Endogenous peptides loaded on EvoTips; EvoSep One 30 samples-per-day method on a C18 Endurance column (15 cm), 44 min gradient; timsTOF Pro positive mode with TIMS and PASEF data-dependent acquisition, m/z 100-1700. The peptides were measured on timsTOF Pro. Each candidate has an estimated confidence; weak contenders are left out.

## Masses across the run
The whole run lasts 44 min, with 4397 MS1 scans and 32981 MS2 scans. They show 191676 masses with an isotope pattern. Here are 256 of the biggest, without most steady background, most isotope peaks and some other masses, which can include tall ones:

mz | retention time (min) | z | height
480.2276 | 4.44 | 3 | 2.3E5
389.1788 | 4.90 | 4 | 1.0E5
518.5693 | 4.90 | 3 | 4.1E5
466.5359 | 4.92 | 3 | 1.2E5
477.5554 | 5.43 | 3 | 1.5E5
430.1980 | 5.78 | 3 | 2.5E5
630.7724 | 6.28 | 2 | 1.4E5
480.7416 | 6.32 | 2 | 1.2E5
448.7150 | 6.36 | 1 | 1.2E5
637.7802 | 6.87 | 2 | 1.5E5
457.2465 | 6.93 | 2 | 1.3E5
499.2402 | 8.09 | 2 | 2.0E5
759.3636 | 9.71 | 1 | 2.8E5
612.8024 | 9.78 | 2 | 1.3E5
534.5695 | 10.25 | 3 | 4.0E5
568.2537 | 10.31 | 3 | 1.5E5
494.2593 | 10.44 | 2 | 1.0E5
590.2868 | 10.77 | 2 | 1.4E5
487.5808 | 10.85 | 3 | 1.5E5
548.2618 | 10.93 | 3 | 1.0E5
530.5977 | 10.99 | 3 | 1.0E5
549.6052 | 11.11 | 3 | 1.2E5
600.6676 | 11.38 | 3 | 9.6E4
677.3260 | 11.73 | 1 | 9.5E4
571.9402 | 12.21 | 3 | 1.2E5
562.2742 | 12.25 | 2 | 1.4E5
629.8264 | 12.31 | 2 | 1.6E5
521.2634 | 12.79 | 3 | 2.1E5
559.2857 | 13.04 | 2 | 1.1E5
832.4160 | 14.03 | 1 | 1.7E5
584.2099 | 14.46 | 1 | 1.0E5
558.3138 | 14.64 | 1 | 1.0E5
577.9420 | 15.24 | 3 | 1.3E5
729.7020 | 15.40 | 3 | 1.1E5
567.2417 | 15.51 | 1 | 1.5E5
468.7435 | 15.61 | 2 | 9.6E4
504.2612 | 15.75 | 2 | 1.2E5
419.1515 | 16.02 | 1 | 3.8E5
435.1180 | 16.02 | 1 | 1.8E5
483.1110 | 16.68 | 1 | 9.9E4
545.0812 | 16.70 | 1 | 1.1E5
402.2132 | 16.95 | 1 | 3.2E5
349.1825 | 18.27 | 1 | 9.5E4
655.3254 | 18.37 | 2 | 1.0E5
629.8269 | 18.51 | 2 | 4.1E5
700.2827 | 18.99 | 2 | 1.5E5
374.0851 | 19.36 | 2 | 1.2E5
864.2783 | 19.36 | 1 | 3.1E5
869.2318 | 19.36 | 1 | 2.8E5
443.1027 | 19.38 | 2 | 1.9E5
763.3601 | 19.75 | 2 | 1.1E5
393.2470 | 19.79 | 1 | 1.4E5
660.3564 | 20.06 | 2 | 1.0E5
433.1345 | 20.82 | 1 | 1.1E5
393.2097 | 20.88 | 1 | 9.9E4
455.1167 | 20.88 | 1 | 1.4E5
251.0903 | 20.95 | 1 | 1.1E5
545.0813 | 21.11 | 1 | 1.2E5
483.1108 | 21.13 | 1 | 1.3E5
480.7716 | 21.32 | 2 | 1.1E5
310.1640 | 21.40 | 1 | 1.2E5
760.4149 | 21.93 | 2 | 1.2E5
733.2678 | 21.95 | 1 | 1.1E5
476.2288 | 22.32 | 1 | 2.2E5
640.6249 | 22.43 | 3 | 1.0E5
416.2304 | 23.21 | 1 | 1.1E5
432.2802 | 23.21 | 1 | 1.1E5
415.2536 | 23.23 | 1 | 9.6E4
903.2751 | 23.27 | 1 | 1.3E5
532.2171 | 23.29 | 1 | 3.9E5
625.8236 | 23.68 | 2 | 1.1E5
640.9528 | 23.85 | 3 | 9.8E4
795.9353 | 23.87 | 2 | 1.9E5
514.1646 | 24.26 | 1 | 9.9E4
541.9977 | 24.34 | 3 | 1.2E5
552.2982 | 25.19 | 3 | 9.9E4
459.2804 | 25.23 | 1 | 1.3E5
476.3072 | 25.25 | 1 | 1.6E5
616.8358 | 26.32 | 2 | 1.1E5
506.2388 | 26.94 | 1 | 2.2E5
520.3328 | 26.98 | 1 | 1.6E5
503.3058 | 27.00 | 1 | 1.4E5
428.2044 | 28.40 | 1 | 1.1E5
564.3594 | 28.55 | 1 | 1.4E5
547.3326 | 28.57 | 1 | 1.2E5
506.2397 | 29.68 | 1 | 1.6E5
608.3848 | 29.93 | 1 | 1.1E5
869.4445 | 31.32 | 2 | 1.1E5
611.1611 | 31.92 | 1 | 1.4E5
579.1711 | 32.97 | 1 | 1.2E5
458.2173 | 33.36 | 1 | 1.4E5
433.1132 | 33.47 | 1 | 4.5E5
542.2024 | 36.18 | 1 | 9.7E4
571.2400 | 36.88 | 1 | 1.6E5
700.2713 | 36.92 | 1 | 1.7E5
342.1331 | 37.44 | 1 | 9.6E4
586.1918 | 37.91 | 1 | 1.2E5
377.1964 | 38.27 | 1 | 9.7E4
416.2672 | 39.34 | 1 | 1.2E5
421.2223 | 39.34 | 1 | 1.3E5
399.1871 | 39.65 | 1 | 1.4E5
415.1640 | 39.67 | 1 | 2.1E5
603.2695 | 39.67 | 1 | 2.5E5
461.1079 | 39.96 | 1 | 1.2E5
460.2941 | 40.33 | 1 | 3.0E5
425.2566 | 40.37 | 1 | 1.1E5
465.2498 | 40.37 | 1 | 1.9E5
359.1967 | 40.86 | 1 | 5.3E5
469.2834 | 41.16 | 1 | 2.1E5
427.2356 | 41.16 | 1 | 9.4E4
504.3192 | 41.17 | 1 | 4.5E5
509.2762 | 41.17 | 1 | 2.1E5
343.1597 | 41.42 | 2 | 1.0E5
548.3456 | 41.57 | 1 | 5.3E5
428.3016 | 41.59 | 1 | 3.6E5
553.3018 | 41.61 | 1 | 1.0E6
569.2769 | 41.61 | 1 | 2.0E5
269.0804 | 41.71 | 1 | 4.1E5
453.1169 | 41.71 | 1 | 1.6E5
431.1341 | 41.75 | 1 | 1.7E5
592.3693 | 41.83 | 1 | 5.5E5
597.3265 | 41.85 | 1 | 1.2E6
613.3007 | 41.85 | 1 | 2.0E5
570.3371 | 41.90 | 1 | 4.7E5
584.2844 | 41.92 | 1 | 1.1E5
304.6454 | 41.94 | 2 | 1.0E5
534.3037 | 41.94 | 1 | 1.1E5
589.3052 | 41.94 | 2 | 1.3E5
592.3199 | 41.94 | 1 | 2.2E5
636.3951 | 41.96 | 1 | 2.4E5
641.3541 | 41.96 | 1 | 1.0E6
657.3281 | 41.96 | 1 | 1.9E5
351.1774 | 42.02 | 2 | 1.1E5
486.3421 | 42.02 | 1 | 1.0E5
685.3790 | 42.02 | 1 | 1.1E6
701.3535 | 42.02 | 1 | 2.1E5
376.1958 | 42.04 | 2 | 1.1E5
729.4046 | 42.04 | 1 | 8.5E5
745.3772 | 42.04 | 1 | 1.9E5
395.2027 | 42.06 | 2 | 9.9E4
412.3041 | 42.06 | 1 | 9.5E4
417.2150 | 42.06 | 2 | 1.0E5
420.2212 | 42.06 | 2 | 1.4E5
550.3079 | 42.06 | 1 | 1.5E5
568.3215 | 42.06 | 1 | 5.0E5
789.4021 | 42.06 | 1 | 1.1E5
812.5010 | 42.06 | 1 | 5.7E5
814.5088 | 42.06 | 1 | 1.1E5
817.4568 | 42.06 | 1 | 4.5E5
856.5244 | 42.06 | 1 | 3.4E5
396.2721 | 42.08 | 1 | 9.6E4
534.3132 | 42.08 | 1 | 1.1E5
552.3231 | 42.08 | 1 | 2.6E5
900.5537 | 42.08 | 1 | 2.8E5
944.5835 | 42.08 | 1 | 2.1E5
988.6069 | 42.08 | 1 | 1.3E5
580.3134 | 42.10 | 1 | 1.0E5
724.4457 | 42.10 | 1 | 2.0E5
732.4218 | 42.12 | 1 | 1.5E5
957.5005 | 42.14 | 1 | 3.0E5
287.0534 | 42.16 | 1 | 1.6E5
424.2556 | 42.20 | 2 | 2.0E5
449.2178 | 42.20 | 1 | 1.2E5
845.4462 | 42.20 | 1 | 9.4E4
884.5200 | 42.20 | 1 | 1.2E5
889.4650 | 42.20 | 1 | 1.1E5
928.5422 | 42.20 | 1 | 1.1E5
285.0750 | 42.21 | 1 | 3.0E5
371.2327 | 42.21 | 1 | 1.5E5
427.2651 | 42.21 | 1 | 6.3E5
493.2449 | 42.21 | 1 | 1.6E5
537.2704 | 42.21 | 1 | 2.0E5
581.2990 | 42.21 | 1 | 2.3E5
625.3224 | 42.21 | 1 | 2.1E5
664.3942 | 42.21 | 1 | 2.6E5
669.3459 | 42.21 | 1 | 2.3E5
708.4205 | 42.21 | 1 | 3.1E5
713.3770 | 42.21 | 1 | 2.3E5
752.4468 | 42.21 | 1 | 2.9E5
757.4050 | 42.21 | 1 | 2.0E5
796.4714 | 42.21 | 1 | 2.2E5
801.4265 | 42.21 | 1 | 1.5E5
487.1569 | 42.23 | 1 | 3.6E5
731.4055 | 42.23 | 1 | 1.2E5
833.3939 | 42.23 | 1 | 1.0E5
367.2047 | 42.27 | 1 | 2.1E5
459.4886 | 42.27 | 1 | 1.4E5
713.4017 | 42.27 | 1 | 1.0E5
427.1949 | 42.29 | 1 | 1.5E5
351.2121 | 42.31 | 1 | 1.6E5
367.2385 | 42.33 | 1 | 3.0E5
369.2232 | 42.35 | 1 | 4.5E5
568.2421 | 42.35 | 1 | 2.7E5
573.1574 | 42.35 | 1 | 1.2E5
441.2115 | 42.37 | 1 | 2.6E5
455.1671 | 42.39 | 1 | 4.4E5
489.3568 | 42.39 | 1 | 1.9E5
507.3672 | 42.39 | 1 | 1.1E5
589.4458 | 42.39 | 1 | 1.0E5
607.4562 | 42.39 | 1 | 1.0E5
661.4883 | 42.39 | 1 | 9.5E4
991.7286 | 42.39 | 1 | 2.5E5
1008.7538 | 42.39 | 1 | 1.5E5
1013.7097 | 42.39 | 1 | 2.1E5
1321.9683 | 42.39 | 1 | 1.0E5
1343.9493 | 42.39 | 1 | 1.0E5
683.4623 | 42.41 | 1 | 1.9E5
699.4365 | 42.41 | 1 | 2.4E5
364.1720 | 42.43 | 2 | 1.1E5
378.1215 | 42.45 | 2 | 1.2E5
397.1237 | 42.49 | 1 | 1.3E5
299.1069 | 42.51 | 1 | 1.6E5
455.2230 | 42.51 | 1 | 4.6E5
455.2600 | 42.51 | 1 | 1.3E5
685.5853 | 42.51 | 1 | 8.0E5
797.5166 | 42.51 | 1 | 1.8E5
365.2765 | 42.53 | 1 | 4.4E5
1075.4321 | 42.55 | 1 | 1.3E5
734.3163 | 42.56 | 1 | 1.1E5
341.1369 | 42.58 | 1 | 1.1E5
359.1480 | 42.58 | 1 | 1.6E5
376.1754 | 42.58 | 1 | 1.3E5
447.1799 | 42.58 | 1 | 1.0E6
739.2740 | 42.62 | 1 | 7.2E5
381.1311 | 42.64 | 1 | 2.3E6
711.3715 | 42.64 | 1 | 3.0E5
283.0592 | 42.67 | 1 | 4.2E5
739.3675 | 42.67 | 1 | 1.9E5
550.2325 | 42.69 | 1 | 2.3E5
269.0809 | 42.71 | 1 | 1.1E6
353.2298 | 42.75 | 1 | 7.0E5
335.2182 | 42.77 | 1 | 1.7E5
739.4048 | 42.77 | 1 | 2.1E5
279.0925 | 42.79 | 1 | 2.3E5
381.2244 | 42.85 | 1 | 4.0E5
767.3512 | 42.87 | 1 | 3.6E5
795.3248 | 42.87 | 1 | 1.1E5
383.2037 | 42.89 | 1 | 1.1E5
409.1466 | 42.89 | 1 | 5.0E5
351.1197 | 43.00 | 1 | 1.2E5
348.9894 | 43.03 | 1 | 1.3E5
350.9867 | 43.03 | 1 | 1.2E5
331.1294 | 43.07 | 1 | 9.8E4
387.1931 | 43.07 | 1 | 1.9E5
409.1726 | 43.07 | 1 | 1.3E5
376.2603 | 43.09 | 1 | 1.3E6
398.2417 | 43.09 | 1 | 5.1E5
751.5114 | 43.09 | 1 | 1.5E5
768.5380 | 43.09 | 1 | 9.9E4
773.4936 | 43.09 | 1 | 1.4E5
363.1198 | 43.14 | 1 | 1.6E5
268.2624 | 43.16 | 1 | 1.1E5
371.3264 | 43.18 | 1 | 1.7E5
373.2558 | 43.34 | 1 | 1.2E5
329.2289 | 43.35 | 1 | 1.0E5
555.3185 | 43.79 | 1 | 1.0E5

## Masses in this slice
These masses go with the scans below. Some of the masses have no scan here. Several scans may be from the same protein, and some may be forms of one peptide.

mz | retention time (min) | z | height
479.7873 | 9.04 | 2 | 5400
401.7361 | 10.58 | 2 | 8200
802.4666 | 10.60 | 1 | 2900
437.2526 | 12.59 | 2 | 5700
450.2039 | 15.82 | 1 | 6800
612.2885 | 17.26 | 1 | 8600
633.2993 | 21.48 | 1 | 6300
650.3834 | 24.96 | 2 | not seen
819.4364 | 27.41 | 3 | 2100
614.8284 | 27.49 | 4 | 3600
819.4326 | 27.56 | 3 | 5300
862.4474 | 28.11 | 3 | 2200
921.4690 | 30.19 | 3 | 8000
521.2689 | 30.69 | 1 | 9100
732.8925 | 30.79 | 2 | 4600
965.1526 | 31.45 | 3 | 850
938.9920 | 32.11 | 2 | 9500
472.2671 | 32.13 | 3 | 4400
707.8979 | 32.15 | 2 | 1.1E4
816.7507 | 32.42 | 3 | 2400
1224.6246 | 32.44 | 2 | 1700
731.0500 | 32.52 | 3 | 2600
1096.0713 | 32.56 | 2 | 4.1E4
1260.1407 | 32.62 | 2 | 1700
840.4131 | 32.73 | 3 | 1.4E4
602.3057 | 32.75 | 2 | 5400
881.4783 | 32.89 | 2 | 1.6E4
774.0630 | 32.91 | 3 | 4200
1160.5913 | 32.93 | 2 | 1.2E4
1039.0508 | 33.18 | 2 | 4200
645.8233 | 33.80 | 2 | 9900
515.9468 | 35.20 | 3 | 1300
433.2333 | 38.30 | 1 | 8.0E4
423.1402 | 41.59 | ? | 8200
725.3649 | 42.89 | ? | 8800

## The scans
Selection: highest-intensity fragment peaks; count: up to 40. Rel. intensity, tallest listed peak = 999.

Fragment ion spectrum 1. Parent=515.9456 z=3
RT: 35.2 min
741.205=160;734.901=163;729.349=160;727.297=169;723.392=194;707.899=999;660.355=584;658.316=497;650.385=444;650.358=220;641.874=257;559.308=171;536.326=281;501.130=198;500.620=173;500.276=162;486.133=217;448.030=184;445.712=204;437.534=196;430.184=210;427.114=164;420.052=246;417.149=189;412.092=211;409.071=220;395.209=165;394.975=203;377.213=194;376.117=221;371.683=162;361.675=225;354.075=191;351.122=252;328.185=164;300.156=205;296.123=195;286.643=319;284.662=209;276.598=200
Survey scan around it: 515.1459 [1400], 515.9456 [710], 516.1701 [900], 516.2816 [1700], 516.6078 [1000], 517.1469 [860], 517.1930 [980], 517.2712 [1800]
Labelled peaks: y9++ 536.326, y11++ +EV 650.385, y12++ +D 707.899, b3+ +MDE 376.117, y11-NH3++ 641.874, internal-VVE 328.185
Suggested sequence: MDEVLRVVESLQK
Chance of being right: 0.70
Protein: Peroxiredoxin (LOC101507526, A0A1S2YGY5), if the peptide is right

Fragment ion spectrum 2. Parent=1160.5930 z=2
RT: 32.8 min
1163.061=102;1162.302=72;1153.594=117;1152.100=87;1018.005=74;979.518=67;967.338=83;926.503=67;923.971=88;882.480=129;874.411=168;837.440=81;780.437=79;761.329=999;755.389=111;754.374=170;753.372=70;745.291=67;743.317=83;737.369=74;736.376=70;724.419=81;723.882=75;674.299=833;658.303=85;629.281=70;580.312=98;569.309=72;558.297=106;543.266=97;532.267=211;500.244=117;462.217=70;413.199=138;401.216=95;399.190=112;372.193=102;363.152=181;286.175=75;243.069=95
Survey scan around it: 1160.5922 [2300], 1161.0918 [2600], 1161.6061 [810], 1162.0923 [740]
Labelled peaks: y3+ +TNE 363.152, y4+ +V 462.217, y6+ +PD 674.299, y7+ +S 761.329, y8+ +I 874.411, y19++ 1018.005, b3+ +IAT 286.175, b7+ 754.374, b8+ +K 882.480, b9+ +P 979.518, b14++ 723.882, b15++ +I 780.437, y7-H2O+ 743.317, b7-H2O+ 736.376, b7-NH3+ 737.369, precursor-NH3++ 1152.100, internal-ISPD 413.199
Suggested sequence: IATPANWKPGDPVVISPDVTNE
Chance of being right: 0.90
Protein: Peroxiredoxin (LOC101507526, A0A1S2YGY5)

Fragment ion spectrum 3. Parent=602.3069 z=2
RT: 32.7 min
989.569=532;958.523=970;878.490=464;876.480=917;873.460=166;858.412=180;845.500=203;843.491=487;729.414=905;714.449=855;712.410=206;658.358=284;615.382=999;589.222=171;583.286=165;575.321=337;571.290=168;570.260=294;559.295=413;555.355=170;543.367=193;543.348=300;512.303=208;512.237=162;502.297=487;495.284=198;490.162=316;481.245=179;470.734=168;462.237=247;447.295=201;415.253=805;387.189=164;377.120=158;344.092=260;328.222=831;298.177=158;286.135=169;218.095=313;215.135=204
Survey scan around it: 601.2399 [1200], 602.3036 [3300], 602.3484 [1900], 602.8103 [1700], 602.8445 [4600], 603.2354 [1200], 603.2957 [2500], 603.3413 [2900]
Labelled peaks: y4+ 502.297, y5+ +L 615.382, y6+ +V 714.449, y7+ +E 843.491, y8+ +D 958.523, b4+ 490.162, b5+ +V 589.222, b7+ +LR 858.412, b3-NH3+ 344.092, b8-NH3++ 470.734, a2+ 218.095
Suggested sequence: NMDEVLRVVE
Chance of being right: 0.99
Protein: Peroxiredoxin (LOC101507526, A0A1S2YGY5)

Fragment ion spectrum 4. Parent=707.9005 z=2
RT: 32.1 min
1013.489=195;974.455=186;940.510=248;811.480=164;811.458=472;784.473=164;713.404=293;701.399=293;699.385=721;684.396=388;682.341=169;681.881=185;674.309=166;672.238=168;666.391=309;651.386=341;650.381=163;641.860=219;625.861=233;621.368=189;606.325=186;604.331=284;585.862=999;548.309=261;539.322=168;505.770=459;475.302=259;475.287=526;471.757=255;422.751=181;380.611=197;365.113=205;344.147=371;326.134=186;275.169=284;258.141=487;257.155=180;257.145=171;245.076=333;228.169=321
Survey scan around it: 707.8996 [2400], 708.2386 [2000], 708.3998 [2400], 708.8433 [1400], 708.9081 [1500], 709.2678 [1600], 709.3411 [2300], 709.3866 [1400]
Labelled peaks: y2+ +QK 275.169, y4+ +SL 475.287, y5+ +E 604.331, y10++ 585.862, y11++ +E 650.381, b2+ +DE 245.076, b3+ +V 344.147, b7+ 811.458, b8+ +E 940.510, y2-NH3+ 258.141, y11-NH3++ 641.860, b3-H2O+ 326.134, b9-NH3++ 505.770, precursor-NH3++ 699.385
Suggested sequence: DEVLRVVESLQK
Chance of being right: 0.99
Protein: Peroxiredoxin (LOC101507526, A0A1S2YGY5)

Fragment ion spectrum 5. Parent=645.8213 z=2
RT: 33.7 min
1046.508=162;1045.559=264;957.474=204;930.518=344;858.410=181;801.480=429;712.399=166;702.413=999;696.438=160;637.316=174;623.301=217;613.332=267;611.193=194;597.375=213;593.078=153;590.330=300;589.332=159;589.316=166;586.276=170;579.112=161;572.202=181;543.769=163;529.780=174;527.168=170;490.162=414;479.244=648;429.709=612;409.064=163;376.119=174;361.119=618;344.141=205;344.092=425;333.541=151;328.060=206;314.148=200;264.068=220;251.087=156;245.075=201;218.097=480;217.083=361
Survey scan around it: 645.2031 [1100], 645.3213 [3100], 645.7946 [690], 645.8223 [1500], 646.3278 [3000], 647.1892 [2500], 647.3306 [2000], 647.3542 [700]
Against scan 3, the neutral mass is about 87.03 Da heavier. Recurring here: that scan's b4+ and b7+. Shifted by that mass: scan 3's y4+ to 589.332 (y5+ here), y5+ to 702.413 (y6+ here), y6+ to 801.480 (y7+ here), y7+ to 930.518 (y8+ here), y8+ to 1045.559 (y9+ here).
Labelled peaks: y5+ 589.332, y6+ +L 702.413, y7+ +V 801.480, y8+ +E 930.518, y9+ +D 1045.559, b3+ +NMD 361.119, b4+ +E 490.162, b7+ +VLR 858.410, b7++ 429.709, b8+ +V 957.474, b8++ 479.244, y2-H2O+ 217.083, b3-NH3+ 344.092, b5-NH3+ 572.202, a2+ 218.097, precursor-NH3++ 637.316, internal-DE 245.075, internal-MDE 376.119
Suggested sequence: NMDEVLRVVES
Chance of being right: 0.99
Protein: Peroxiredoxin (LOC101507526, A0A1S2YGY5)

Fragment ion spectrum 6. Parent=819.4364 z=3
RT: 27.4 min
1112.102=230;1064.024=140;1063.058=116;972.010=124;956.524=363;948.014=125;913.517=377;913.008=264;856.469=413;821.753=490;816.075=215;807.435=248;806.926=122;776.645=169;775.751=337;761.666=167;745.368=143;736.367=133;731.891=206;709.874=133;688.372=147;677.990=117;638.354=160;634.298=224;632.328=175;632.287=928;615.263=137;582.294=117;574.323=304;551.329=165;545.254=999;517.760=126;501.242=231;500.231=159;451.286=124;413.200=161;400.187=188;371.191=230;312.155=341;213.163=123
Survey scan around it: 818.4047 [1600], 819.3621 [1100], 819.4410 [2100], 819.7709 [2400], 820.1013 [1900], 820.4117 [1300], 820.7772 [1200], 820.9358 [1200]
Labelled peaks: y5+ 545.254, y6+ +S 632.287, y7+ +I 745.368, b5+ 551.329, b10++ 574.323, b15++ 806.926, b16++ +V 856.469, b17++ +I 913.008, b18++ +S 956.524, b21++ +PDV 1112.102, y6-NH3+ 615.263, b18-NH3++ 948.014, internal-DPV 312.155, internal-ISPD 413.200, b17++ 13C 913.517
Suggested sequence: HKIATPANWKPGDPVVISPDVTN
Chance of being right: 0.90
Protein: Peroxiredoxin (LOC101507526, A0A1S2YGY5)

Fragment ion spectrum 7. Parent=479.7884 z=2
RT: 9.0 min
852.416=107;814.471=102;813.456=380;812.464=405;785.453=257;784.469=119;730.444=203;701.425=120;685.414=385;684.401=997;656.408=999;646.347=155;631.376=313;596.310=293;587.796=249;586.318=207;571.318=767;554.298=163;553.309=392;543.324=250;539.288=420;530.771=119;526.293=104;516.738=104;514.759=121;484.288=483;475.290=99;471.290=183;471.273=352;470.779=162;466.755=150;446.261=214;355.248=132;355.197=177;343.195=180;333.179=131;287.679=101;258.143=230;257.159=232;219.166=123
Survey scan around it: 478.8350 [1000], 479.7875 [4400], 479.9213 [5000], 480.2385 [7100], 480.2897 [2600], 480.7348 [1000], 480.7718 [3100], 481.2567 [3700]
Labelled peaks: y4+ 475.290, b3+ +RVV 355.248, b4+ +E 484.288, b5+ +S 571.318, b6+ +L 684.401, b7+ +Q 812.464, y2-H2O+ 257.159, y2-NH3+ 258.143, y5-H2O+ 586.318, y6-H2O++ 343.195, y7-H2O+ 784.469, y7-NH3+ 785.453, b5-H2O+ 553.309, b5-NH3+ 554.298, a5+ 543.324, a6+ 656.408, precursor-H2O++ 470.779, precursor-NH3++ 471.273
Suggested sequence: RVVESLQK
Chance of being right: 0.99
Protein: Peroxiredoxin (LOC101507526, A0A1S2YGY5)

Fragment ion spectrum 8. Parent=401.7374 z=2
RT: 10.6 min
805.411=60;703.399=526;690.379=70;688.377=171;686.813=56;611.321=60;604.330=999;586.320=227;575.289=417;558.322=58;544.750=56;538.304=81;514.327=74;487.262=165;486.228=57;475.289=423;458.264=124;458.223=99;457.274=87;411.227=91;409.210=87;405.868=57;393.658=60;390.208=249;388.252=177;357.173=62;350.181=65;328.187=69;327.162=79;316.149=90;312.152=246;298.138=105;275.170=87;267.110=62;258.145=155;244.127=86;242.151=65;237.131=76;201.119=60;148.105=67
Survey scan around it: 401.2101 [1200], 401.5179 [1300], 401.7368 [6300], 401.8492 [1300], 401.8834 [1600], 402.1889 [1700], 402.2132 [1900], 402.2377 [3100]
Against scan 4, the neutral mass is about 612.33 Da lighter. Recurring here: scan 4's y2+, y4+ and y5+. Moved by the same mass: that scan's b8+ to 328.187 (b3+ here).
Labelled peaks: y2+ +QK 275.170, y3+ +L 388.252, y4+ +S 475.289, y5+ +E 604.330, y6+ +V 703.399, b3+ +VVE 328.187, y2-NH3+ 258.145, y4-H2O+ 457.274, y4-NH3+ 458.264, y5-H2O+ 586.320, internal-LQ 242.151, internal-VES-H2O 298.138, internal-VES 316.149, internal-ESLQ 458.223
Suggested sequence: VVESLQK
Chance of being right: 0.99
Protein: Peroxiredoxin (LOC101507526, A0A1S2YGY5)

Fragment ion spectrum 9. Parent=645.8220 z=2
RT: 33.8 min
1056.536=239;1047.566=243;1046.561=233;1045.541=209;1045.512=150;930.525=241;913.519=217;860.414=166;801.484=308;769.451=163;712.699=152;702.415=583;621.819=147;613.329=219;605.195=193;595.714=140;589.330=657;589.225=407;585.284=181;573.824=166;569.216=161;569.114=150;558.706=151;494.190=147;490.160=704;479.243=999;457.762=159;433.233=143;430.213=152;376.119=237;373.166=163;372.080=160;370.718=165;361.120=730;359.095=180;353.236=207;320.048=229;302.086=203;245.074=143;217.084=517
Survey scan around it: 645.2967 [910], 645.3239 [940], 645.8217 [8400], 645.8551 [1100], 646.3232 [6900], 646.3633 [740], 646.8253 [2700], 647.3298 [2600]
The same precursor as scan 5 and at about the same time. The peaks in common include scan 5's b3+, b4+, b8++, y5+, y6+, y7+, y8+ and y9+.
Labelled peaks: y4+ 433.233, y5+ +R 589.330, y6+ +L 702.415, y7+ +V 801.484, y8+ +E 930.525, y9+ +D 1045.541, b3+ +NMD 361.120, b4+ +E 490.160, b5+ +V 589.225, b8++ +LRV 479.243, b9+ +V 1056.536, y2-H2O+ 217.084, internal-MDE 376.119
Suggested sequence: NMDEVLRVVES
Chance of being right: 0.99
Protein: Peroxiredoxin (LOC101507526, A0A1S2YGY5)

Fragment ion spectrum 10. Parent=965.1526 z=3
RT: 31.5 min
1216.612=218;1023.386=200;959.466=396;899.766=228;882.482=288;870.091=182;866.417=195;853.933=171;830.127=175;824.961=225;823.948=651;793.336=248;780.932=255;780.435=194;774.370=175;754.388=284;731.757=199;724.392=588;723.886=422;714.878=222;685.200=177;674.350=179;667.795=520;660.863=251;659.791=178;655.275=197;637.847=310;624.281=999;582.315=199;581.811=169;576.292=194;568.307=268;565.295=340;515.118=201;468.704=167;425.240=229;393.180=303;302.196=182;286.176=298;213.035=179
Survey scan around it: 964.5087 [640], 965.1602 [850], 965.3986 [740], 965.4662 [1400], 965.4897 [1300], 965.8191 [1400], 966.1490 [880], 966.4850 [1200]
Against scan 2, this peptide measures about 573.26 Da heavier. The peaks in common include that scan's b3+, b7+, b8+, b14++ and b15++.
Labelled peaks: y3+ +KDM 393.180, y8++ 468.704, y11++ +PDV 624.281, y12++ +S 667.795, y24+++ 870.091, b3+ +IAT 286.176, b6+ +PAN 568.307, b7+ +W 754.388, b8+ +K 882.482, b11++ +PGD 576.292, b13++ +PV 674.350, b14++ +V 723.886, b15++ +I 780.435, b16++ +S 823.948, b14-H2O++ 714.878, precursor-NH3+++ 959.466, internal-PGDPVV 565.295, b14++ 13C 724.392, b15++ 13C 780.932
Suggested sequence: IATPANWKPGDPVVISPDVTNEQAKDM
Chance of being right: 0.90
Protein: Peroxiredoxin (LOC101507526, A0A1S2YGY5)

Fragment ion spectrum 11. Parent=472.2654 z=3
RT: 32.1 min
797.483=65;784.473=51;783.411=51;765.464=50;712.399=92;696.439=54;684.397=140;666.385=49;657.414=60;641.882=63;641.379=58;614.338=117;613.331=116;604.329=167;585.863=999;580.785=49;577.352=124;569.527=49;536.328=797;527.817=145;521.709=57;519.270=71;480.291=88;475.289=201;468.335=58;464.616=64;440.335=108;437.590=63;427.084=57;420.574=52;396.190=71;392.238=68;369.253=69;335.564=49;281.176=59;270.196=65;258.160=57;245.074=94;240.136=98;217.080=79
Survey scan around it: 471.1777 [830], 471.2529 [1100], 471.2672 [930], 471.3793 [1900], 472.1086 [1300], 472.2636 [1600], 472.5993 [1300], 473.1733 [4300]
The same neutral mass as scan 4, in a different charge state and at about the same time. Recurring here: that scan's b2+, y4+, y5+ and y10++.
Labelled peaks: y4+ 475.289, y5+ +E 604.329, y9++ 536.328, y10++ +V 585.863, b2+ +DE 245.074, b5+ +VLR 613.331, b6+ +V 712.399, y9-NH3++ 527.817, y10-NH3++ 577.352, y11-H2O++ 641.379, a2+ 217.080, y11-H2O++ 13C 641.882
Suggested sequence: DEVLRVVESLQK
Chance of being right: 0.99
Protein: Peroxiredoxin (LOC101507526, A0A1S2YGY5)

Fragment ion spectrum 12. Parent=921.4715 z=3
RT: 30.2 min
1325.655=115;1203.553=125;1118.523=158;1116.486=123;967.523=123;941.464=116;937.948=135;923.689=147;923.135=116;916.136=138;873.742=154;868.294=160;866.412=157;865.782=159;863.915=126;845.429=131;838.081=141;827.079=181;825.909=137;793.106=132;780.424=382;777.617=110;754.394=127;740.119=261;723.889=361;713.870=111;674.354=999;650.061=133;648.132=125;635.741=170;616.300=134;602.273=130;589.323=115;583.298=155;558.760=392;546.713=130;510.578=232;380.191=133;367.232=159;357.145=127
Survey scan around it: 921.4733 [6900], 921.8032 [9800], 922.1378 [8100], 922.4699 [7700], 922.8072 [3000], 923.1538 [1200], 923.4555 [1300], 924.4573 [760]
Relative to scan 10, the neutral mass is about 131.04 Da lighter. The peaks in common include scan 10's b7+, b13++, b14++ and b15++. Shifted by that mass, divided by the ion's charge: scan 10's y11++ to 558.760 (y10++ here), y12++ to 602.273 (y11++ here).
Labelled peaks: y10++ 558.760, y11+ +S 1203.553, y11++ 602.273, y16++ 863.915, b7+ 754.394, b13++ 674.354, b14++ +V 723.889, b15++ +I 780.424, b12-NH3++ 616.300
Suggested sequence: IATPANWKPGDPVVISPDVTNEQAKD
Chance of being right: 0.60
Protein: Peroxiredoxin (LOC101507526, A0A1S2YGY5), if the peptide is right

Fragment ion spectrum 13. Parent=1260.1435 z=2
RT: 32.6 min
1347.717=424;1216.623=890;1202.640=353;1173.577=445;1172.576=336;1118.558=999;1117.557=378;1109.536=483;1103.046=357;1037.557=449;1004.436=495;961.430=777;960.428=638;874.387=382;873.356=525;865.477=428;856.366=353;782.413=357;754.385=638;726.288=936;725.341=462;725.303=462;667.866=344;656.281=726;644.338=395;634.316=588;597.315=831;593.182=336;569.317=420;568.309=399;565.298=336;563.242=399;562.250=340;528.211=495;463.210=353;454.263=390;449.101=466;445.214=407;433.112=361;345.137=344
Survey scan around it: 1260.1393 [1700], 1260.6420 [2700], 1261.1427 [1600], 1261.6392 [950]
Relative to scan 2, the neutral mass is about 199.10 Da heavier. Shared peaks include that scan's b7+. Moved by the same mass, divided by the ion's charge: scan 2's y3+ to 562.250 (y5+ here), y7+ to 960.428 (y9+ here), y19++ to 1117.557 (y21++ here).
Labelled peaks: y5+ 562.250, y9+ 960.428, y11+ +VI 1172.576, y21++ 1117.557, b5+ 454.263, b6+ +N 568.309, b7+ +W 754.385, b13+ 1347.717, y8-NH3+ 856.366, y9+ 13C 961.430, y11+ 13C 1173.577
Suggested sequence: IATPANWKPGDPVVISPDVTNEQA
Chance of being right: 0.85
Protein: Peroxiredoxin (LOC101507526, A0A1S2YGY5)

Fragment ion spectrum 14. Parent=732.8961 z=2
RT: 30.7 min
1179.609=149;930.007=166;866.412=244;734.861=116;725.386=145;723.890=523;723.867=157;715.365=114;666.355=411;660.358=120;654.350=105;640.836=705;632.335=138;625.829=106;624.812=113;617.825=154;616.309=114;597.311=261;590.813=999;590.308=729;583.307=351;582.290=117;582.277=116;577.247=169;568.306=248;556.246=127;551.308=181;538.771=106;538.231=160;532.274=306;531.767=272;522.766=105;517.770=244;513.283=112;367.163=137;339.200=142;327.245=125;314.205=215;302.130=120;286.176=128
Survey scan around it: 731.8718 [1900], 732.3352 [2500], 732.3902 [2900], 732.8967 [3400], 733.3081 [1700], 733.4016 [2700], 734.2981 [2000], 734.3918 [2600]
Labelled peaks: y3+ +PVV 314.205, y6+ +PGD 583.307, y11+ 1179.609, y11++ 590.308, y12++ +T 640.836, b3+ +IAT 286.176, b6+ +PAN 568.306, b12++ 624.812, b12-NH3++ 616.309, precursor-H2O++ 723.890, internal-PANWK 597.311, y11++ 13C 590.813
Suggested sequence: IATPANWKPGDPVV
Chance of being right: 0.90
Protein: Peroxiredoxin (LOC101507526, A0A1S2YGY5)

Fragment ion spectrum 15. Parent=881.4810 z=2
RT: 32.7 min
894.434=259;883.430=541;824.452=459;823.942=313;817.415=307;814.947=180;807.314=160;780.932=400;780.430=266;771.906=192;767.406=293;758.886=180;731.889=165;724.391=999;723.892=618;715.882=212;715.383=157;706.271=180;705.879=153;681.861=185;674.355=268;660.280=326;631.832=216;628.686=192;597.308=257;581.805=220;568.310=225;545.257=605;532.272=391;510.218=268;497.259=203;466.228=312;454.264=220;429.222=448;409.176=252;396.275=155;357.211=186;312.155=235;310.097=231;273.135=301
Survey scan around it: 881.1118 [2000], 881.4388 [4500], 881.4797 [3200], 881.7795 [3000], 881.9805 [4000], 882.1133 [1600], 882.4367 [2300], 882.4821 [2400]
Against scan 10, this peptide measures about 1131.49 Da lighter. Shared peaks include scan 10's b6+, b13++, b14++, b15++ and b16++.
Labelled peaks: b5+ 454.264, b6+ +N 568.310, b13++ 674.355, b14++ +V 723.892, b15++ +I 780.430, b16++ +S 823.942, y13-NH3++ 681.861, b14-NH3++ 715.383, b15-NH3++ 771.906, b16-H2O++ 814.947, internal-DPV 312.155, internal-NWK 429.222, internal-PGDPV 466.228, b14-NH3++ 13C 715.882, b14++ 13C 724.391, b15++ 13C 780.932
Suggested sequence: IATPANWKPGDPVVISP
Chance of being right: 0.50
Protein: Peroxiredoxin (LOC101507526, A0A1S2YGY5), if the peptide is right

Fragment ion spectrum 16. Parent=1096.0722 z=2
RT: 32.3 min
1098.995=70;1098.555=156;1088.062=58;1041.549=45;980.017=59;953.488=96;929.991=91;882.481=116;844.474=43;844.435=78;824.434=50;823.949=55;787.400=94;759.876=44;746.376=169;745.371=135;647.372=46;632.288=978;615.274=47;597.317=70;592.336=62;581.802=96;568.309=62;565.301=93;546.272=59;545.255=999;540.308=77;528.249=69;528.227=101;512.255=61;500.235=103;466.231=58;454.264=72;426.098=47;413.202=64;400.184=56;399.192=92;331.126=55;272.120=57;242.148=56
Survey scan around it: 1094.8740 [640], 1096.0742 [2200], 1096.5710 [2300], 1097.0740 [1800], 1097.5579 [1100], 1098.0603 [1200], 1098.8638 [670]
Against scan 2, this peptide measures about 129.04 Da lighter. Shared peaks include that scan's b8+. Shifted by that mass, divided by the ion's charge: scan 2's y6+ to 545.255 (y5+ here), y7+ to 632.288 (y6+ here), y8+ to 745.371 (y7+ here), y19++ to 953.488 (y18++ here).
Labelled peaks: y5+ 545.255, y6+ +S 632.288, y7+ +I 745.371, y8+ +V 844.435, y18++ 953.488, b5+ 454.264, b6+ +N 568.309, b8+ +WK 882.481, b16++ 823.949, b18++ +PD 929.991, y5-NH3+ 528.227, internal-ISPD 413.202, internal-PGDPV 466.231, internal-PGDPVV 565.301, internal-PANWK 597.317
Suggested sequence: IATPANWKPGDPVVISPDVTN
Chance of being right: 0.90
Protein: Peroxiredoxin (LOC101507526, A0A1S2YGY5)

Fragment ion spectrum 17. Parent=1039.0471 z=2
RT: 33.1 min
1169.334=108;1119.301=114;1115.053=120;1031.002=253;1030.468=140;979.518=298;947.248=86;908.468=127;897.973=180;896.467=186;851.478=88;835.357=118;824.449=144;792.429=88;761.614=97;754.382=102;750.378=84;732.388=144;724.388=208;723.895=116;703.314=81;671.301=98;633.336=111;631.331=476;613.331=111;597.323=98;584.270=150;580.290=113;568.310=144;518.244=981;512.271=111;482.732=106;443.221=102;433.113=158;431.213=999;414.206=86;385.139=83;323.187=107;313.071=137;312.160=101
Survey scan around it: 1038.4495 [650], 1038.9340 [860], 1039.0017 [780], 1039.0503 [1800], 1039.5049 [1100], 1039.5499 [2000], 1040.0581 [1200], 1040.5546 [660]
Against scan 16, the neutral mass is about 114.05 Da lighter. The peaks in common include that scan's b6+. Shifted by that mass, divided by the ion's charge: scan 16's y5+ to 431.213 (y4+ here), y6+ to 518.244 (y5+ here), y7+ to 631.331 (y6+ here), y18++ to 896.467 (y17++ here).
Labelled peaks: y4+ 431.213, y5+ +S 518.244, y6+ +I 631.331, y17++ 896.467, b6+ 568.310, b7+ +W 754.382, b9+ +KP 979.518, b14++ 723.895, y6-H2O+ 613.331
Suggested sequence: IATPANWKPGDPVVISPDVT
Chance of being right: 0.90
Protein: Peroxiredoxin (LOC101507526, A0A1S2YGY5)

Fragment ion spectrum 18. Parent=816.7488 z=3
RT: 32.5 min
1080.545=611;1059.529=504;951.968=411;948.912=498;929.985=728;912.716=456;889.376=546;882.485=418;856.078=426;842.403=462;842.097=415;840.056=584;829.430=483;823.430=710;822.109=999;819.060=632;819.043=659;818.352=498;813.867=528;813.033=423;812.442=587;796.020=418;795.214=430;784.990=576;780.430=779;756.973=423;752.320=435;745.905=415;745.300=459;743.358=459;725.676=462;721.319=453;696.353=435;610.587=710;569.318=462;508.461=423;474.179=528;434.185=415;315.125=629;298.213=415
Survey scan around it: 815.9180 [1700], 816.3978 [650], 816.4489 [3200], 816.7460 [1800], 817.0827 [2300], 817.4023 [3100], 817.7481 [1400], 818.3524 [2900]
Against scan 2, the neutral mass is about 128.05 Da heavier. The peaks in common include that scan's b8+ and b15++. Shifted by that mass: that scan's y7+ to 889.376 (y8+ here).
Labelled peaks: y8+ 889.376, b8+ 882.485, b15++ 780.430, b18++ +SPD 929.985, y4-NH3+ 474.179
Suggested sequence: IATPANWKPGDPVVISPDVTNEQ
Chance of being right: 0.60
Protein: Peroxiredoxin (LOC101507526, A0A1S2YGY5), if the peptide is right

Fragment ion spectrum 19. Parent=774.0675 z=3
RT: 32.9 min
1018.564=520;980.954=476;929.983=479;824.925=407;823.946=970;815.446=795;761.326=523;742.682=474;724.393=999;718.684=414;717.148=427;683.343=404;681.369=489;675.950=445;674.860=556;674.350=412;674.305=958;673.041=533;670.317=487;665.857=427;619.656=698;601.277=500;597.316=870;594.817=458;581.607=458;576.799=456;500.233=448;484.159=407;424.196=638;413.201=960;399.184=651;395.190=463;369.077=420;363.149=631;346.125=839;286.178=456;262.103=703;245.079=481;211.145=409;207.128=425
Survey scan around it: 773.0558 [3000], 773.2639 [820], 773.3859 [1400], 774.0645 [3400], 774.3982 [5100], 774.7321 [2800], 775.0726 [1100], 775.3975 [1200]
The same neutral mass as scan 2, in a different charge state and at about the same time. Shared peaks include that scan's b3+, y3+, y6+ and y7+.
Labelled peaks: y2+ +NE 262.103, y3+ +T 363.149, y6+ +PDV 674.305, y7+ +S 761.326, b3+ +IAT 286.178, b13++ 674.350, b16++ +VIS 823.946, b18++ +PD 929.983, y2-NH3+ 245.079, y3-NH3+ 346.125, b10-H2O+ 1018.564, b16-NH3++ 815.446, internal-SPDV 399.184, internal-ISPD 413.201, internal-PANWK 597.316
Suggested sequence: IATPANWKPGDPVVISPDVTNE
Chance of being right: 0.90
Protein: Peroxiredoxin (LOC101507526, A0A1S2YGY5)

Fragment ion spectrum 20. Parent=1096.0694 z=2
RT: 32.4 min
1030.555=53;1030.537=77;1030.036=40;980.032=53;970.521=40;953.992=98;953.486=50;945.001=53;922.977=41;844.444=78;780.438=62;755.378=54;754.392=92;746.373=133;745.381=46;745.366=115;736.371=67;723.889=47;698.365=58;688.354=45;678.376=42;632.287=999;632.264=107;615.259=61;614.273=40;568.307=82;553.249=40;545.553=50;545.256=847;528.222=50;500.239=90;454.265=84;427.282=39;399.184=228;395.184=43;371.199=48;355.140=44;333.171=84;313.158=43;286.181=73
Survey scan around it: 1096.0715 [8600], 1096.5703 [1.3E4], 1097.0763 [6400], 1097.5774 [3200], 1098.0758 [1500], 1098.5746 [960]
The same precursor as scan 16 and at about the same time. Recurring here: scan 16's b5+, b6+, y5+, y6+, y7+, y8+ and y18++.
Labelled peaks: y3+ +VTN 333.171, y5+ +PD 545.256, y6+ +S 632.287, y7+ +I 745.366, y8+ +V 844.444, y18++ 953.486, b3+ +IAT 286.181, b5+ +PA 454.265, b6+ +N 568.307, b7+ +W 754.392, b14++ 723.889, b15++ +I 780.438, b20++ 1030.036, y5-NH3+ 528.222, y6-H2O+ 614.273, y6-NH3+ 615.259, y20-H2O++ 1030.537, b7-H2O+ 736.371, b19-H2O++ 970.521, internal-SPDV 399.184, y18++ 13C 953.992
Suggested sequence: IATPANWKPGDPVVISPDVTN
Chance of being right: 0.99
Protein: Peroxiredoxin (LOC101507526, A0A1S2YGY5)

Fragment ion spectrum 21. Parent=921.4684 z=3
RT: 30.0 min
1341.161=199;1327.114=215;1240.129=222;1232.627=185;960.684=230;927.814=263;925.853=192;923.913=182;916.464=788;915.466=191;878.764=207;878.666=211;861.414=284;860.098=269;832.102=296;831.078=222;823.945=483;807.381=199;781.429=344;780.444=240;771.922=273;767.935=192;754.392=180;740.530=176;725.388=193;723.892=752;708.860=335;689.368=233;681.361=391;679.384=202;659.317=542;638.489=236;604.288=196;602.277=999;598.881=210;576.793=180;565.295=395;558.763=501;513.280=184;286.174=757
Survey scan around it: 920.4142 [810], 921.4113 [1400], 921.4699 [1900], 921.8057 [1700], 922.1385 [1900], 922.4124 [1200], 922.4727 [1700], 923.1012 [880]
Relative to scan 10, the neutral mass is about 131.05 Da lighter. The peaks in common include scan 10's b3+, b7+, b14++, b15++ and b16++. Moved by the same mass, divided by the ion's charge: scan 10's y11++ to 558.763 (y10++ here), y12++ to 602.277 (y11++ here).
Labelled peaks: y10++ 558.763, y11++ +S 602.277, y24+++ 860.098, b3+ +IAT 286.174, b7+ 754.392, b14++ 723.892, b15++ +I 780.444, b16++ +S 823.945, b15-NH3++ 771.922, precursor-H2O+++ 915.466
Suggested sequence: IATPANWKPGDPVVISPDVTNEQAKD
Chance of being right: 0.60
Protein: Peroxiredoxin (LOC101507526, A0A1S2YGY5), if the peptide is right

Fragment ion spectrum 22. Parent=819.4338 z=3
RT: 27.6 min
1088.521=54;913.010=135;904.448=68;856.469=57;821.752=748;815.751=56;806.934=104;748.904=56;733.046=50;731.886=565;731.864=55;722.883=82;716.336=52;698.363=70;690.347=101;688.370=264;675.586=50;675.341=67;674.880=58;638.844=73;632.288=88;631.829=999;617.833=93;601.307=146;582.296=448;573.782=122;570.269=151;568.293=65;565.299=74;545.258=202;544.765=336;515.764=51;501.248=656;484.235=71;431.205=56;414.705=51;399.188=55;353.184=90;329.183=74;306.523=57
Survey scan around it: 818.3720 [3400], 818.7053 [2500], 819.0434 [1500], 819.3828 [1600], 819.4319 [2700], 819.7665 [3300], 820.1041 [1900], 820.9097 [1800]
Same precursor as scan 6 and at about the same time. Shared peaks include that scan's b15++, b16++, b17++, y5+ and y6+.
Labelled peaks: y5+ 545.258, y6+ +S 632.288, b15++ 806.934, b16++ +V 856.469, b17++ +I 913.010
Suggested sequence: HKIATPANWKPGDPVVISPDVTN
Chance of being right: 0.60
Protein: Peroxiredoxin (LOC101507526, A0A1S2YGY5), if the peptide is right

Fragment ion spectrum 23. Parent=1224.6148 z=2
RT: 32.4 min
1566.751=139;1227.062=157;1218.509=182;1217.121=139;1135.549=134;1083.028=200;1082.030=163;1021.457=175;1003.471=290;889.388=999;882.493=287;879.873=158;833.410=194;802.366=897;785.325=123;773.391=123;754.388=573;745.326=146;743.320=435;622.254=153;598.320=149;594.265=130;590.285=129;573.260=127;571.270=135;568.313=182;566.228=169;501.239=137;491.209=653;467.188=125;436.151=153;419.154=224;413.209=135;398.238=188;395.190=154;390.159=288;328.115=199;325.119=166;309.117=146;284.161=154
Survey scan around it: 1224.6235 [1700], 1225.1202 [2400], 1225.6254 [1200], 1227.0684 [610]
Relative to scan 13, this peptide measures about 71.06 Da lighter. Recurring here: scan 13's b6+ and b7+. Shifted by that mass, divided by the ion's charge: that scan's y9+ to 889.388 (y8+ here), y21++ to 1082.030 (y20++ here).
Labelled peaks: y3+ +NEQ 390.159, y4+ +T 491.209, y5+ +V 590.285, y7+ +PD 802.366, y8+ +S 889.388, y15+ 1566.751, y20++ 1082.030, b6+ 568.313, b7+ +W 754.388, b8+ +K 882.493, y5-NH3+ 573.260, y7-NH3+ 785.325
Suggested sequence: IATPANWKPGDPVVISPDVTNEQ
Chance of being right: 0.90
Protein: Peroxiredoxin (LOC101507526, A0A1S2YGY5)

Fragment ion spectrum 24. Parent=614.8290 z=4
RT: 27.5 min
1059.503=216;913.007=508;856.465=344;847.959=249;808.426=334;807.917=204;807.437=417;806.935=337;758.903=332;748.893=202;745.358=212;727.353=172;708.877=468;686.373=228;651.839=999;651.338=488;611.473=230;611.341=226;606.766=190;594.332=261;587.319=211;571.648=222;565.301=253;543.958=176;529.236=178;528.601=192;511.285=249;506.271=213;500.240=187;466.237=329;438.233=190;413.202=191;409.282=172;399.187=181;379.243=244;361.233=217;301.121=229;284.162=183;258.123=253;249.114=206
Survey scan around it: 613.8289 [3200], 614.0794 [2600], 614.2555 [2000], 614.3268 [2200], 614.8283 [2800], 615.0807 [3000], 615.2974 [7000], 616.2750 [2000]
The same neutral mass as scan 6, in a different charge state and at about the same time. The peaks in common include scan 6's b15++, b16++, b17++ and y7+.
Labelled peaks: y7+ 745.358, b3+ +HKI 379.243, b13++ 708.877, b15++ +PV 806.935, b16++ +V 856.465, b17++ +I 913.007, y7-H2O+ 727.353, b3-H2O+ 361.233, b14-NH3++ 748.893, b16-NH3++ 847.959, internal-SPDV 399.187, internal-PVVI 409.282, internal-ISPD 413.202, b15++ 13C 807.437
Suggested sequence: HKIATPANWKPGDPVVISPDVTN
Chance of being right: 0.60
Protein: Peroxiredoxin (LOC101507526, A0A1S2YGY5), if the peptide is right

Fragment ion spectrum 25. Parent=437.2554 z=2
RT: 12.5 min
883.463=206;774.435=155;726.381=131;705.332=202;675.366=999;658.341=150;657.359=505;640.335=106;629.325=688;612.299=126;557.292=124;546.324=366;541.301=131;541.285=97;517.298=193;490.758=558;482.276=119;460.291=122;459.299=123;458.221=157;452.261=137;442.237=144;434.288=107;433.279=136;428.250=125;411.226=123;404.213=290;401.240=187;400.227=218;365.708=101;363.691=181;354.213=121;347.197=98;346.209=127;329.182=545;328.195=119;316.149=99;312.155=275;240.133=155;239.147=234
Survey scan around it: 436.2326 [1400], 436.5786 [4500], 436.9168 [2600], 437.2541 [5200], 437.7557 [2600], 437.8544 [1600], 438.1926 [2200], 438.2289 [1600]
Against scan 8, the neutral mass is about 71.04 Da heavier. Moved by the same mass: that scan's y2+ to 346.209 (y3+ here), y4+ to 546.324 (y5+ here), y5+ to 675.366 (y6+ here), y6+ to 774.435 (y7+ here).
Labelled peaks: y3+ +QKA 346.209, y5+ +SL 546.324, y6+ +E 675.366, y7+ +V 774.435, y3-H2O+ 328.195, y3-NH3+ 329.182, y6-H2O+ 657.359, y6-NH3+ 658.341, precursor-H2O++ 428.250, internal-VES 316.149, internal-ESLQ 458.221
Suggested sequence: VVESLQKA
Chance of being right: 0.99
Protein: Peroxiredoxin (LOC101507526, A0A1S2YGY5)

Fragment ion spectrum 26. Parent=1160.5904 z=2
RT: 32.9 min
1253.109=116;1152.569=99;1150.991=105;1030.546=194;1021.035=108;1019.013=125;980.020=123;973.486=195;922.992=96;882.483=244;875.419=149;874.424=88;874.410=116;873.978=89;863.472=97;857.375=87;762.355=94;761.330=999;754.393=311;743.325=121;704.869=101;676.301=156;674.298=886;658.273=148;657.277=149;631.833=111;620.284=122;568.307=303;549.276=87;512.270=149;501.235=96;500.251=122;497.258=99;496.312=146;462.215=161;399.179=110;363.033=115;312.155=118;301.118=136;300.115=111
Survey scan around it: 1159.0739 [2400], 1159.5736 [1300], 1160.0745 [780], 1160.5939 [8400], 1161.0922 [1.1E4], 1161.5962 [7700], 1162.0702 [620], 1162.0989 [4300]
The same precursor as scan 2 and at about the same time. Recurring here: scan 2's b8+, y4+, y6+, y7+ and y8+.
Labelled peaks: y4+ 462.215, y6+ +PD 674.298, y7+ +S 761.330, y8+ +I 874.410, y9+ +V 973.486, b6+ 568.307, b7+ +W 754.393, b8+ +K 882.483, y6-NH3+ 657.277, y7-H2O+ 743.325, y8-NH3+ 857.375, y11-NH3+ 1152.569, b17-H2O++ 863.472, b20-H2O++ 1021.035, internal-DPV 312.155, internal-PVVIS 496.312
Suggested sequence: IATPANWKPGDPVVISPDVTNE
Chance of being right: 0.90
Protein: Peroxiredoxin (LOC101507526, A0A1S2YGY5)

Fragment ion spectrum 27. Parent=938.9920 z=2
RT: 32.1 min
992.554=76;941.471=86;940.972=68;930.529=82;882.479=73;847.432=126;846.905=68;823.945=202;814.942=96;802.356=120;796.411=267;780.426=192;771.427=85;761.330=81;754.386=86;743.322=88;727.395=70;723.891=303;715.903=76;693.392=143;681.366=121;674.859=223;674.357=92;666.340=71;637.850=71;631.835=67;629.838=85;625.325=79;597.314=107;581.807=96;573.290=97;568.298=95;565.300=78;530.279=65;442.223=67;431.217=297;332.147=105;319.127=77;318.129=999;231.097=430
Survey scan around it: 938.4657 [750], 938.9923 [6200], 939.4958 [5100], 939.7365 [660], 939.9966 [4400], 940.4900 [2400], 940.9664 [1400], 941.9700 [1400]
Against scan 17, the neutral mass is about 200.11 Da lighter. Recurring here: scan 17's b6+, b7+ and b14++. Shifted by that mass, divided by the ion's charge: that scan's y4+ to 231.097 (y2+ here), y5+ to 318.129 (y3+ here), y6+ to 431.217 (y4+ here), y17++ to 796.411 (y15++ here).
Labelled peaks: y2+ +PD 231.097, y3+ +S 318.129, y4+ +I 431.217, y5+ +V 530.279, y15++ 796.411, b6+ 568.298, b7+ +W 754.386, b8+ +K 882.479, b13++ 674.357, b14++ +V 723.891, b15++ +I 780.426, b16++ +S 823.945, b15-H2O++ 771.427, b16-H2O++ 814.942, internal-PGDPVV 565.300, internal-PANWK 597.314
Suggested sequence: IATPANWKPGDPVVISPD
Chance of being right: 0.90
Protein: Peroxiredoxin (LOC101507526, A0A1S2YGY5)

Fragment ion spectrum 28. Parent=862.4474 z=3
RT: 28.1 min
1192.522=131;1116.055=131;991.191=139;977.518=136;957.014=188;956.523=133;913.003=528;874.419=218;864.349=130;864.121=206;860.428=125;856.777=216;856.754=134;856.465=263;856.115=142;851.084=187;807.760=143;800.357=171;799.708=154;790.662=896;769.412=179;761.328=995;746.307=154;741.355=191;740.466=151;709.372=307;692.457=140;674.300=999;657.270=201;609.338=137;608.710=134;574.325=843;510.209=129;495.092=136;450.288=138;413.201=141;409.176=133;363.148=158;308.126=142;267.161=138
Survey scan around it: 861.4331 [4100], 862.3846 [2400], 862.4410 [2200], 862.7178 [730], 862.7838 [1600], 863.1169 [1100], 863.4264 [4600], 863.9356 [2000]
Compared with scan 6, this peptide measures about 129.03 Da heavier. Recurring here: that scan's b10++, b16++, b17++ and b18++. Shifted by that mass: scan 6's y5+ to 674.300 (y6+ here), y6+ to 761.328 (y7+ here), y7+ to 874.419 (y8+ here).
Labelled peaks: y3+ +TNE 363.148, y6+ +PDV 674.300, y7+ +S 761.328, y8+ +I 874.419, b4+ 450.288, b10++ 574.325, b16++ 856.465, b17++ +I 913.003, b18++ +S 956.523, y6-NH3+ 657.270, b5-H2O++ 267.161, precursor-NH3+++ 856.777, internal-ISPD 413.201
Suggested sequence: HKIATPANWKPGDPVVISPDVTNE
Chance of being right: 0.90
Protein: Peroxiredoxin (LOC101507526, A0A1S2YGY5)

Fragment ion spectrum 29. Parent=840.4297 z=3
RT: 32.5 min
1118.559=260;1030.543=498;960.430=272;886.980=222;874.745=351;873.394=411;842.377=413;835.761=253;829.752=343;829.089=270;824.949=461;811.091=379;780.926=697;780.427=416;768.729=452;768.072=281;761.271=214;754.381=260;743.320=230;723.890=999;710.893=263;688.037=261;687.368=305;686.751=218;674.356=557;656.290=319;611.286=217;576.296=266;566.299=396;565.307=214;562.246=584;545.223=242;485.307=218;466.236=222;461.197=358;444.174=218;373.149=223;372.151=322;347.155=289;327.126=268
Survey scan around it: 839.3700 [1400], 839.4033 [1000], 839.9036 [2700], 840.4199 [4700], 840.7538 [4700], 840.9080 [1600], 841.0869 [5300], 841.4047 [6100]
The same neutral mass as scan 13, at another charge and at about the same time. Recurring here: that scan's b7+, y5+ and y9+.
Labelled peaks: y3+ +EQA 347.155, y4+ +N 461.197, y5+ +T 562.246, y8+ +PDV 873.394, y9+ +S 960.430, b7+ 754.381, b11++ 576.296, b13++ +PV 674.356, b14++ +V 723.890, b15++ +I 780.427, y4-NH3+ 444.174, y5-NH3+ 545.223, internal-NEQ 372.151, internal-PDVTNE 656.290, b15++ 13C 780.926
Suggested sequence: IATPANWKPGDPVVISPDVTNEQA
Chance of being right: 0.90
Protein: Peroxiredoxin (LOC101507526, A0A1S2YGY5)

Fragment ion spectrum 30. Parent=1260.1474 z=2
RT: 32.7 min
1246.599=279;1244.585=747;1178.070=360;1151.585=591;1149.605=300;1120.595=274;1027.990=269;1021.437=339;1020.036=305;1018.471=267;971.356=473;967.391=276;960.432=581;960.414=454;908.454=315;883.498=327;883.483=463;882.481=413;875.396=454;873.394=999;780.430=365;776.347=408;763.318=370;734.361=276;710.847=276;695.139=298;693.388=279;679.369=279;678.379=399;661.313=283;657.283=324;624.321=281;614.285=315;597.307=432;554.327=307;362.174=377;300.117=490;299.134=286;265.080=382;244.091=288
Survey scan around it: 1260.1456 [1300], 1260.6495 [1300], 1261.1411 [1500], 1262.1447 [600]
Same neutral mass as scan 29, at another charge and at about the same time. Shared peaks include scan 29's b15++, y8+ and y9+.
Labelled peaks: y6+ 661.313, y7+ +D 776.347, y8+ +P 873.394, y9+ +S 960.432, b8+ 882.481, b11+ +PGD 1151.585, b15++ 780.430, internal-SPD 300.117, b8+ 13C 883.483
Suggested sequence: IATPANWKPGDPVVISPDVTNEQA
Chance of being right: 0.90
Protein: Peroxiredoxin (LOC101507526, A0A1S2YGY5)

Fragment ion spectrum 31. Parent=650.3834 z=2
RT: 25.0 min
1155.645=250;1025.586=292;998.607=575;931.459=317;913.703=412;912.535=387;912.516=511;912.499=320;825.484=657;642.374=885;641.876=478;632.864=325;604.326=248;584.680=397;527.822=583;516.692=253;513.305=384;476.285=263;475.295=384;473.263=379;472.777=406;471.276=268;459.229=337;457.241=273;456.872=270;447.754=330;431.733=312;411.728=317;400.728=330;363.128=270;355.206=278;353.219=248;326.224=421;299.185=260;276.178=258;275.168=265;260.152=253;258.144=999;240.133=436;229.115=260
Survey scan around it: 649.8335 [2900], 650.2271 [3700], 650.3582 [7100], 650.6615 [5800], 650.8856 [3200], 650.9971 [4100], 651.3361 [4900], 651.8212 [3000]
Against scan 4, the neutral mass is about 115.03 Da lighter. Shared peaks include that scan's y2+, y4+ and y5+. Moved by the same mass: scan 4's b3+ to 229.115 (b2+ here), b8+ to 825.484 (b7+ here).
Labelled peaks: y2+ +QK 275.168, y4+ +SL 475.295, y5+ +E 604.326, b2+ +EV 229.115, b5++ +LRV 299.185, b7+ +VE 825.484, b8+ +S 912.516, b9+ +L 1025.586, b9++ 513.305, y2-NH3+ 258.144, y8-NH3++ 471.276, y9-NH3++ 527.822, b8-H2O++ 447.754, precursor-NH3++ 641.876
Suggested sequence: EVLRVVESLQK
Chance of being right: 0.99
Protein: Peroxiredoxin (LOC101507526, A0A1S2YGY5)

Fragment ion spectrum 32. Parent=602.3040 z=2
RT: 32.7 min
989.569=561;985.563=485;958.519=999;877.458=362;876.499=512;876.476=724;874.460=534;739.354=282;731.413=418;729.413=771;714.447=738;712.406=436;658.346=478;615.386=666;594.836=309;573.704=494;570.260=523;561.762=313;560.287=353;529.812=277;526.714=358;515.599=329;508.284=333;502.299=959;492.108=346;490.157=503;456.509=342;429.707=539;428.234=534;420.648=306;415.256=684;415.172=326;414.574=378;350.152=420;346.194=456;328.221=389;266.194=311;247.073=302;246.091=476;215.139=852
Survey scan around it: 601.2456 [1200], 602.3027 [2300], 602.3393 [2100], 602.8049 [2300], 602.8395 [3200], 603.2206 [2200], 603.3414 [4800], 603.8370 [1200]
The same precursor as scan 3 and at about the same time. The peaks in common include scan 3's b4+, y4+, y5+, y6+ and y8+.
Labelled peaks: y3+ +VVE 346.194, y4+ +R 502.299, y5+ +L 615.386, y6+ +V 714.447, y8+ +DE 958.519, b2+ +NM 246.091, b4+ +DE 490.157, b7++ +VLR 429.707
Suggested sequence: NMDEVLRVVE
Chance of being right: 0.99
Protein: Peroxiredoxin (LOC101507526, A0A1S2YGY5)

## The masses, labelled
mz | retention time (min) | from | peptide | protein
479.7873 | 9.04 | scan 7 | RVVESLQK | Peroxiredoxin (A0A1S2YGY5)
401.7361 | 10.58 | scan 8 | VVESLQK | Peroxiredoxin (A0A1S2YGY5)
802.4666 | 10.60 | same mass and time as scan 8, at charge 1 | VVESLQK | Peroxiredoxin (A0A1S2YGY5)
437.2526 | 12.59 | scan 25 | VVESLQKA | Peroxiredoxin (A0A1S2YGY5)
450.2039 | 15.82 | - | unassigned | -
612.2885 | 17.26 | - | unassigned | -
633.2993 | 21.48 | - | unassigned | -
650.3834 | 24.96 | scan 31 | EVLRVVESLQK | Peroxiredoxin (A0A1S2YGY5)
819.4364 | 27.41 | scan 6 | HKIATPANWKPGDPVVISPDVTN | Peroxiredoxin (A0A1S2YGY5)
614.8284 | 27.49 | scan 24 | HKIATPANWKPGDPVVISPDVTN (uncertain) | Peroxiredoxin (A0A1S2YGY5), if the peptide is right
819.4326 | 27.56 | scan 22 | HKIATPANWKPGDPVVISPDVTN (uncertain) | Peroxiredoxin (A0A1S2YGY5), if the peptide is right
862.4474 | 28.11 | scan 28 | HKIATPANWKPGDPVVISPDVTNE | Peroxiredoxin (A0A1S2YGY5)
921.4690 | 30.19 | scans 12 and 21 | IATPANWKPGDPVVISPDVTNEQAKD (uncertain) | Peroxiredoxin (A0A1S2YGY5), if the peptide is right
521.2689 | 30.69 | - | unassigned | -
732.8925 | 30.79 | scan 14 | IATPANWKPGDPVV | Peroxiredoxin (A0A1S2YGY5)
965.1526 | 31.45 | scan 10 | IATPANWKPGDPVVISPDVTNEQAKDM | Peroxiredoxin (A0A1S2YGY5)
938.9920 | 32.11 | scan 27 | IATPANWKPGDPVVISPD | Peroxiredoxin (A0A1S2YGY5)
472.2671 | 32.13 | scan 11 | DEVLRVVESLQK | Peroxiredoxin (A0A1S2YGY5)
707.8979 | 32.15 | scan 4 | DEVLRVVESLQK | Peroxiredoxin (A0A1S2YGY5)
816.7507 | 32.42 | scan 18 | IATPANWKPGDPVVISPDVTNEQ (uncertain) | Peroxiredoxin (A0A1S2YGY5), if the peptide is right
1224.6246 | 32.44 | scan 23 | IATPANWKPGDPVVISPDVTNEQ | Peroxiredoxin (A0A1S2YGY5)
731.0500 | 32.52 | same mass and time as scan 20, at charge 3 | IATPANWKPGDPVVISPDVTN | Peroxiredoxin (A0A1S2YGY5)
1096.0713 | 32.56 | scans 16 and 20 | IATPANWKPGDPVVISPDVTN | Peroxiredoxin (A0A1S2YGY5)
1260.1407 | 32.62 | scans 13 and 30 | IATPANWKPGDPVVISPDVTNEQA | Peroxiredoxin (A0A1S2YGY5)
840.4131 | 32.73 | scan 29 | IATPANWKPGDPVVISPDVTNEQA | Peroxiredoxin (A0A1S2YGY5)
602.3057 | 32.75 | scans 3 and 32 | NMDEVLRVVE | Peroxiredoxin (A0A1S2YGY5)
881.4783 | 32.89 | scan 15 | IATPANWKPGDPVVISP (uncertain) | Peroxiredoxin (A0A1S2YGY5), if the peptide is right
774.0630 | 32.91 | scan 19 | IATPANWKPGDPVVISPDVTNE | Peroxiredoxin (A0A1S2YGY5)
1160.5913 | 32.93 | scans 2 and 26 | IATPANWKPGDPVVISPDVTNE | Peroxiredoxin (A0A1S2YGY5)
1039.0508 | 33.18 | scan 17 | IATPANWKPGDPVVISPDVT | Peroxiredoxin (A0A1S2YGY5)
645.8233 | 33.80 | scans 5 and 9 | NMDEVLRVVES | Peroxiredoxin (A0A1S2YGY5)
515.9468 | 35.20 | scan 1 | MDEVLRVVESLQK (uncertain) | Peroxiredoxin (A0A1S2YGY5), if the peptide is right
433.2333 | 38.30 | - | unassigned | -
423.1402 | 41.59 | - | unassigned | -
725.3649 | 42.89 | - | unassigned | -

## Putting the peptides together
- Scans 2, 3, 4, 5, 6, 7, 8, 9, 10, 11, 13, 14, 16, 17, 19, 20, 23, 25, 26, 27, 28, 29, 30, 31 and 32: 17 peptides of Peroxiredoxin (LOC101507526, A0A1S2YGY5). These scans cover residues 151-165 and 168-196 of its 218 residues. Scans 1, 12, 15, 18, 21, 22 and 24 may belong here too.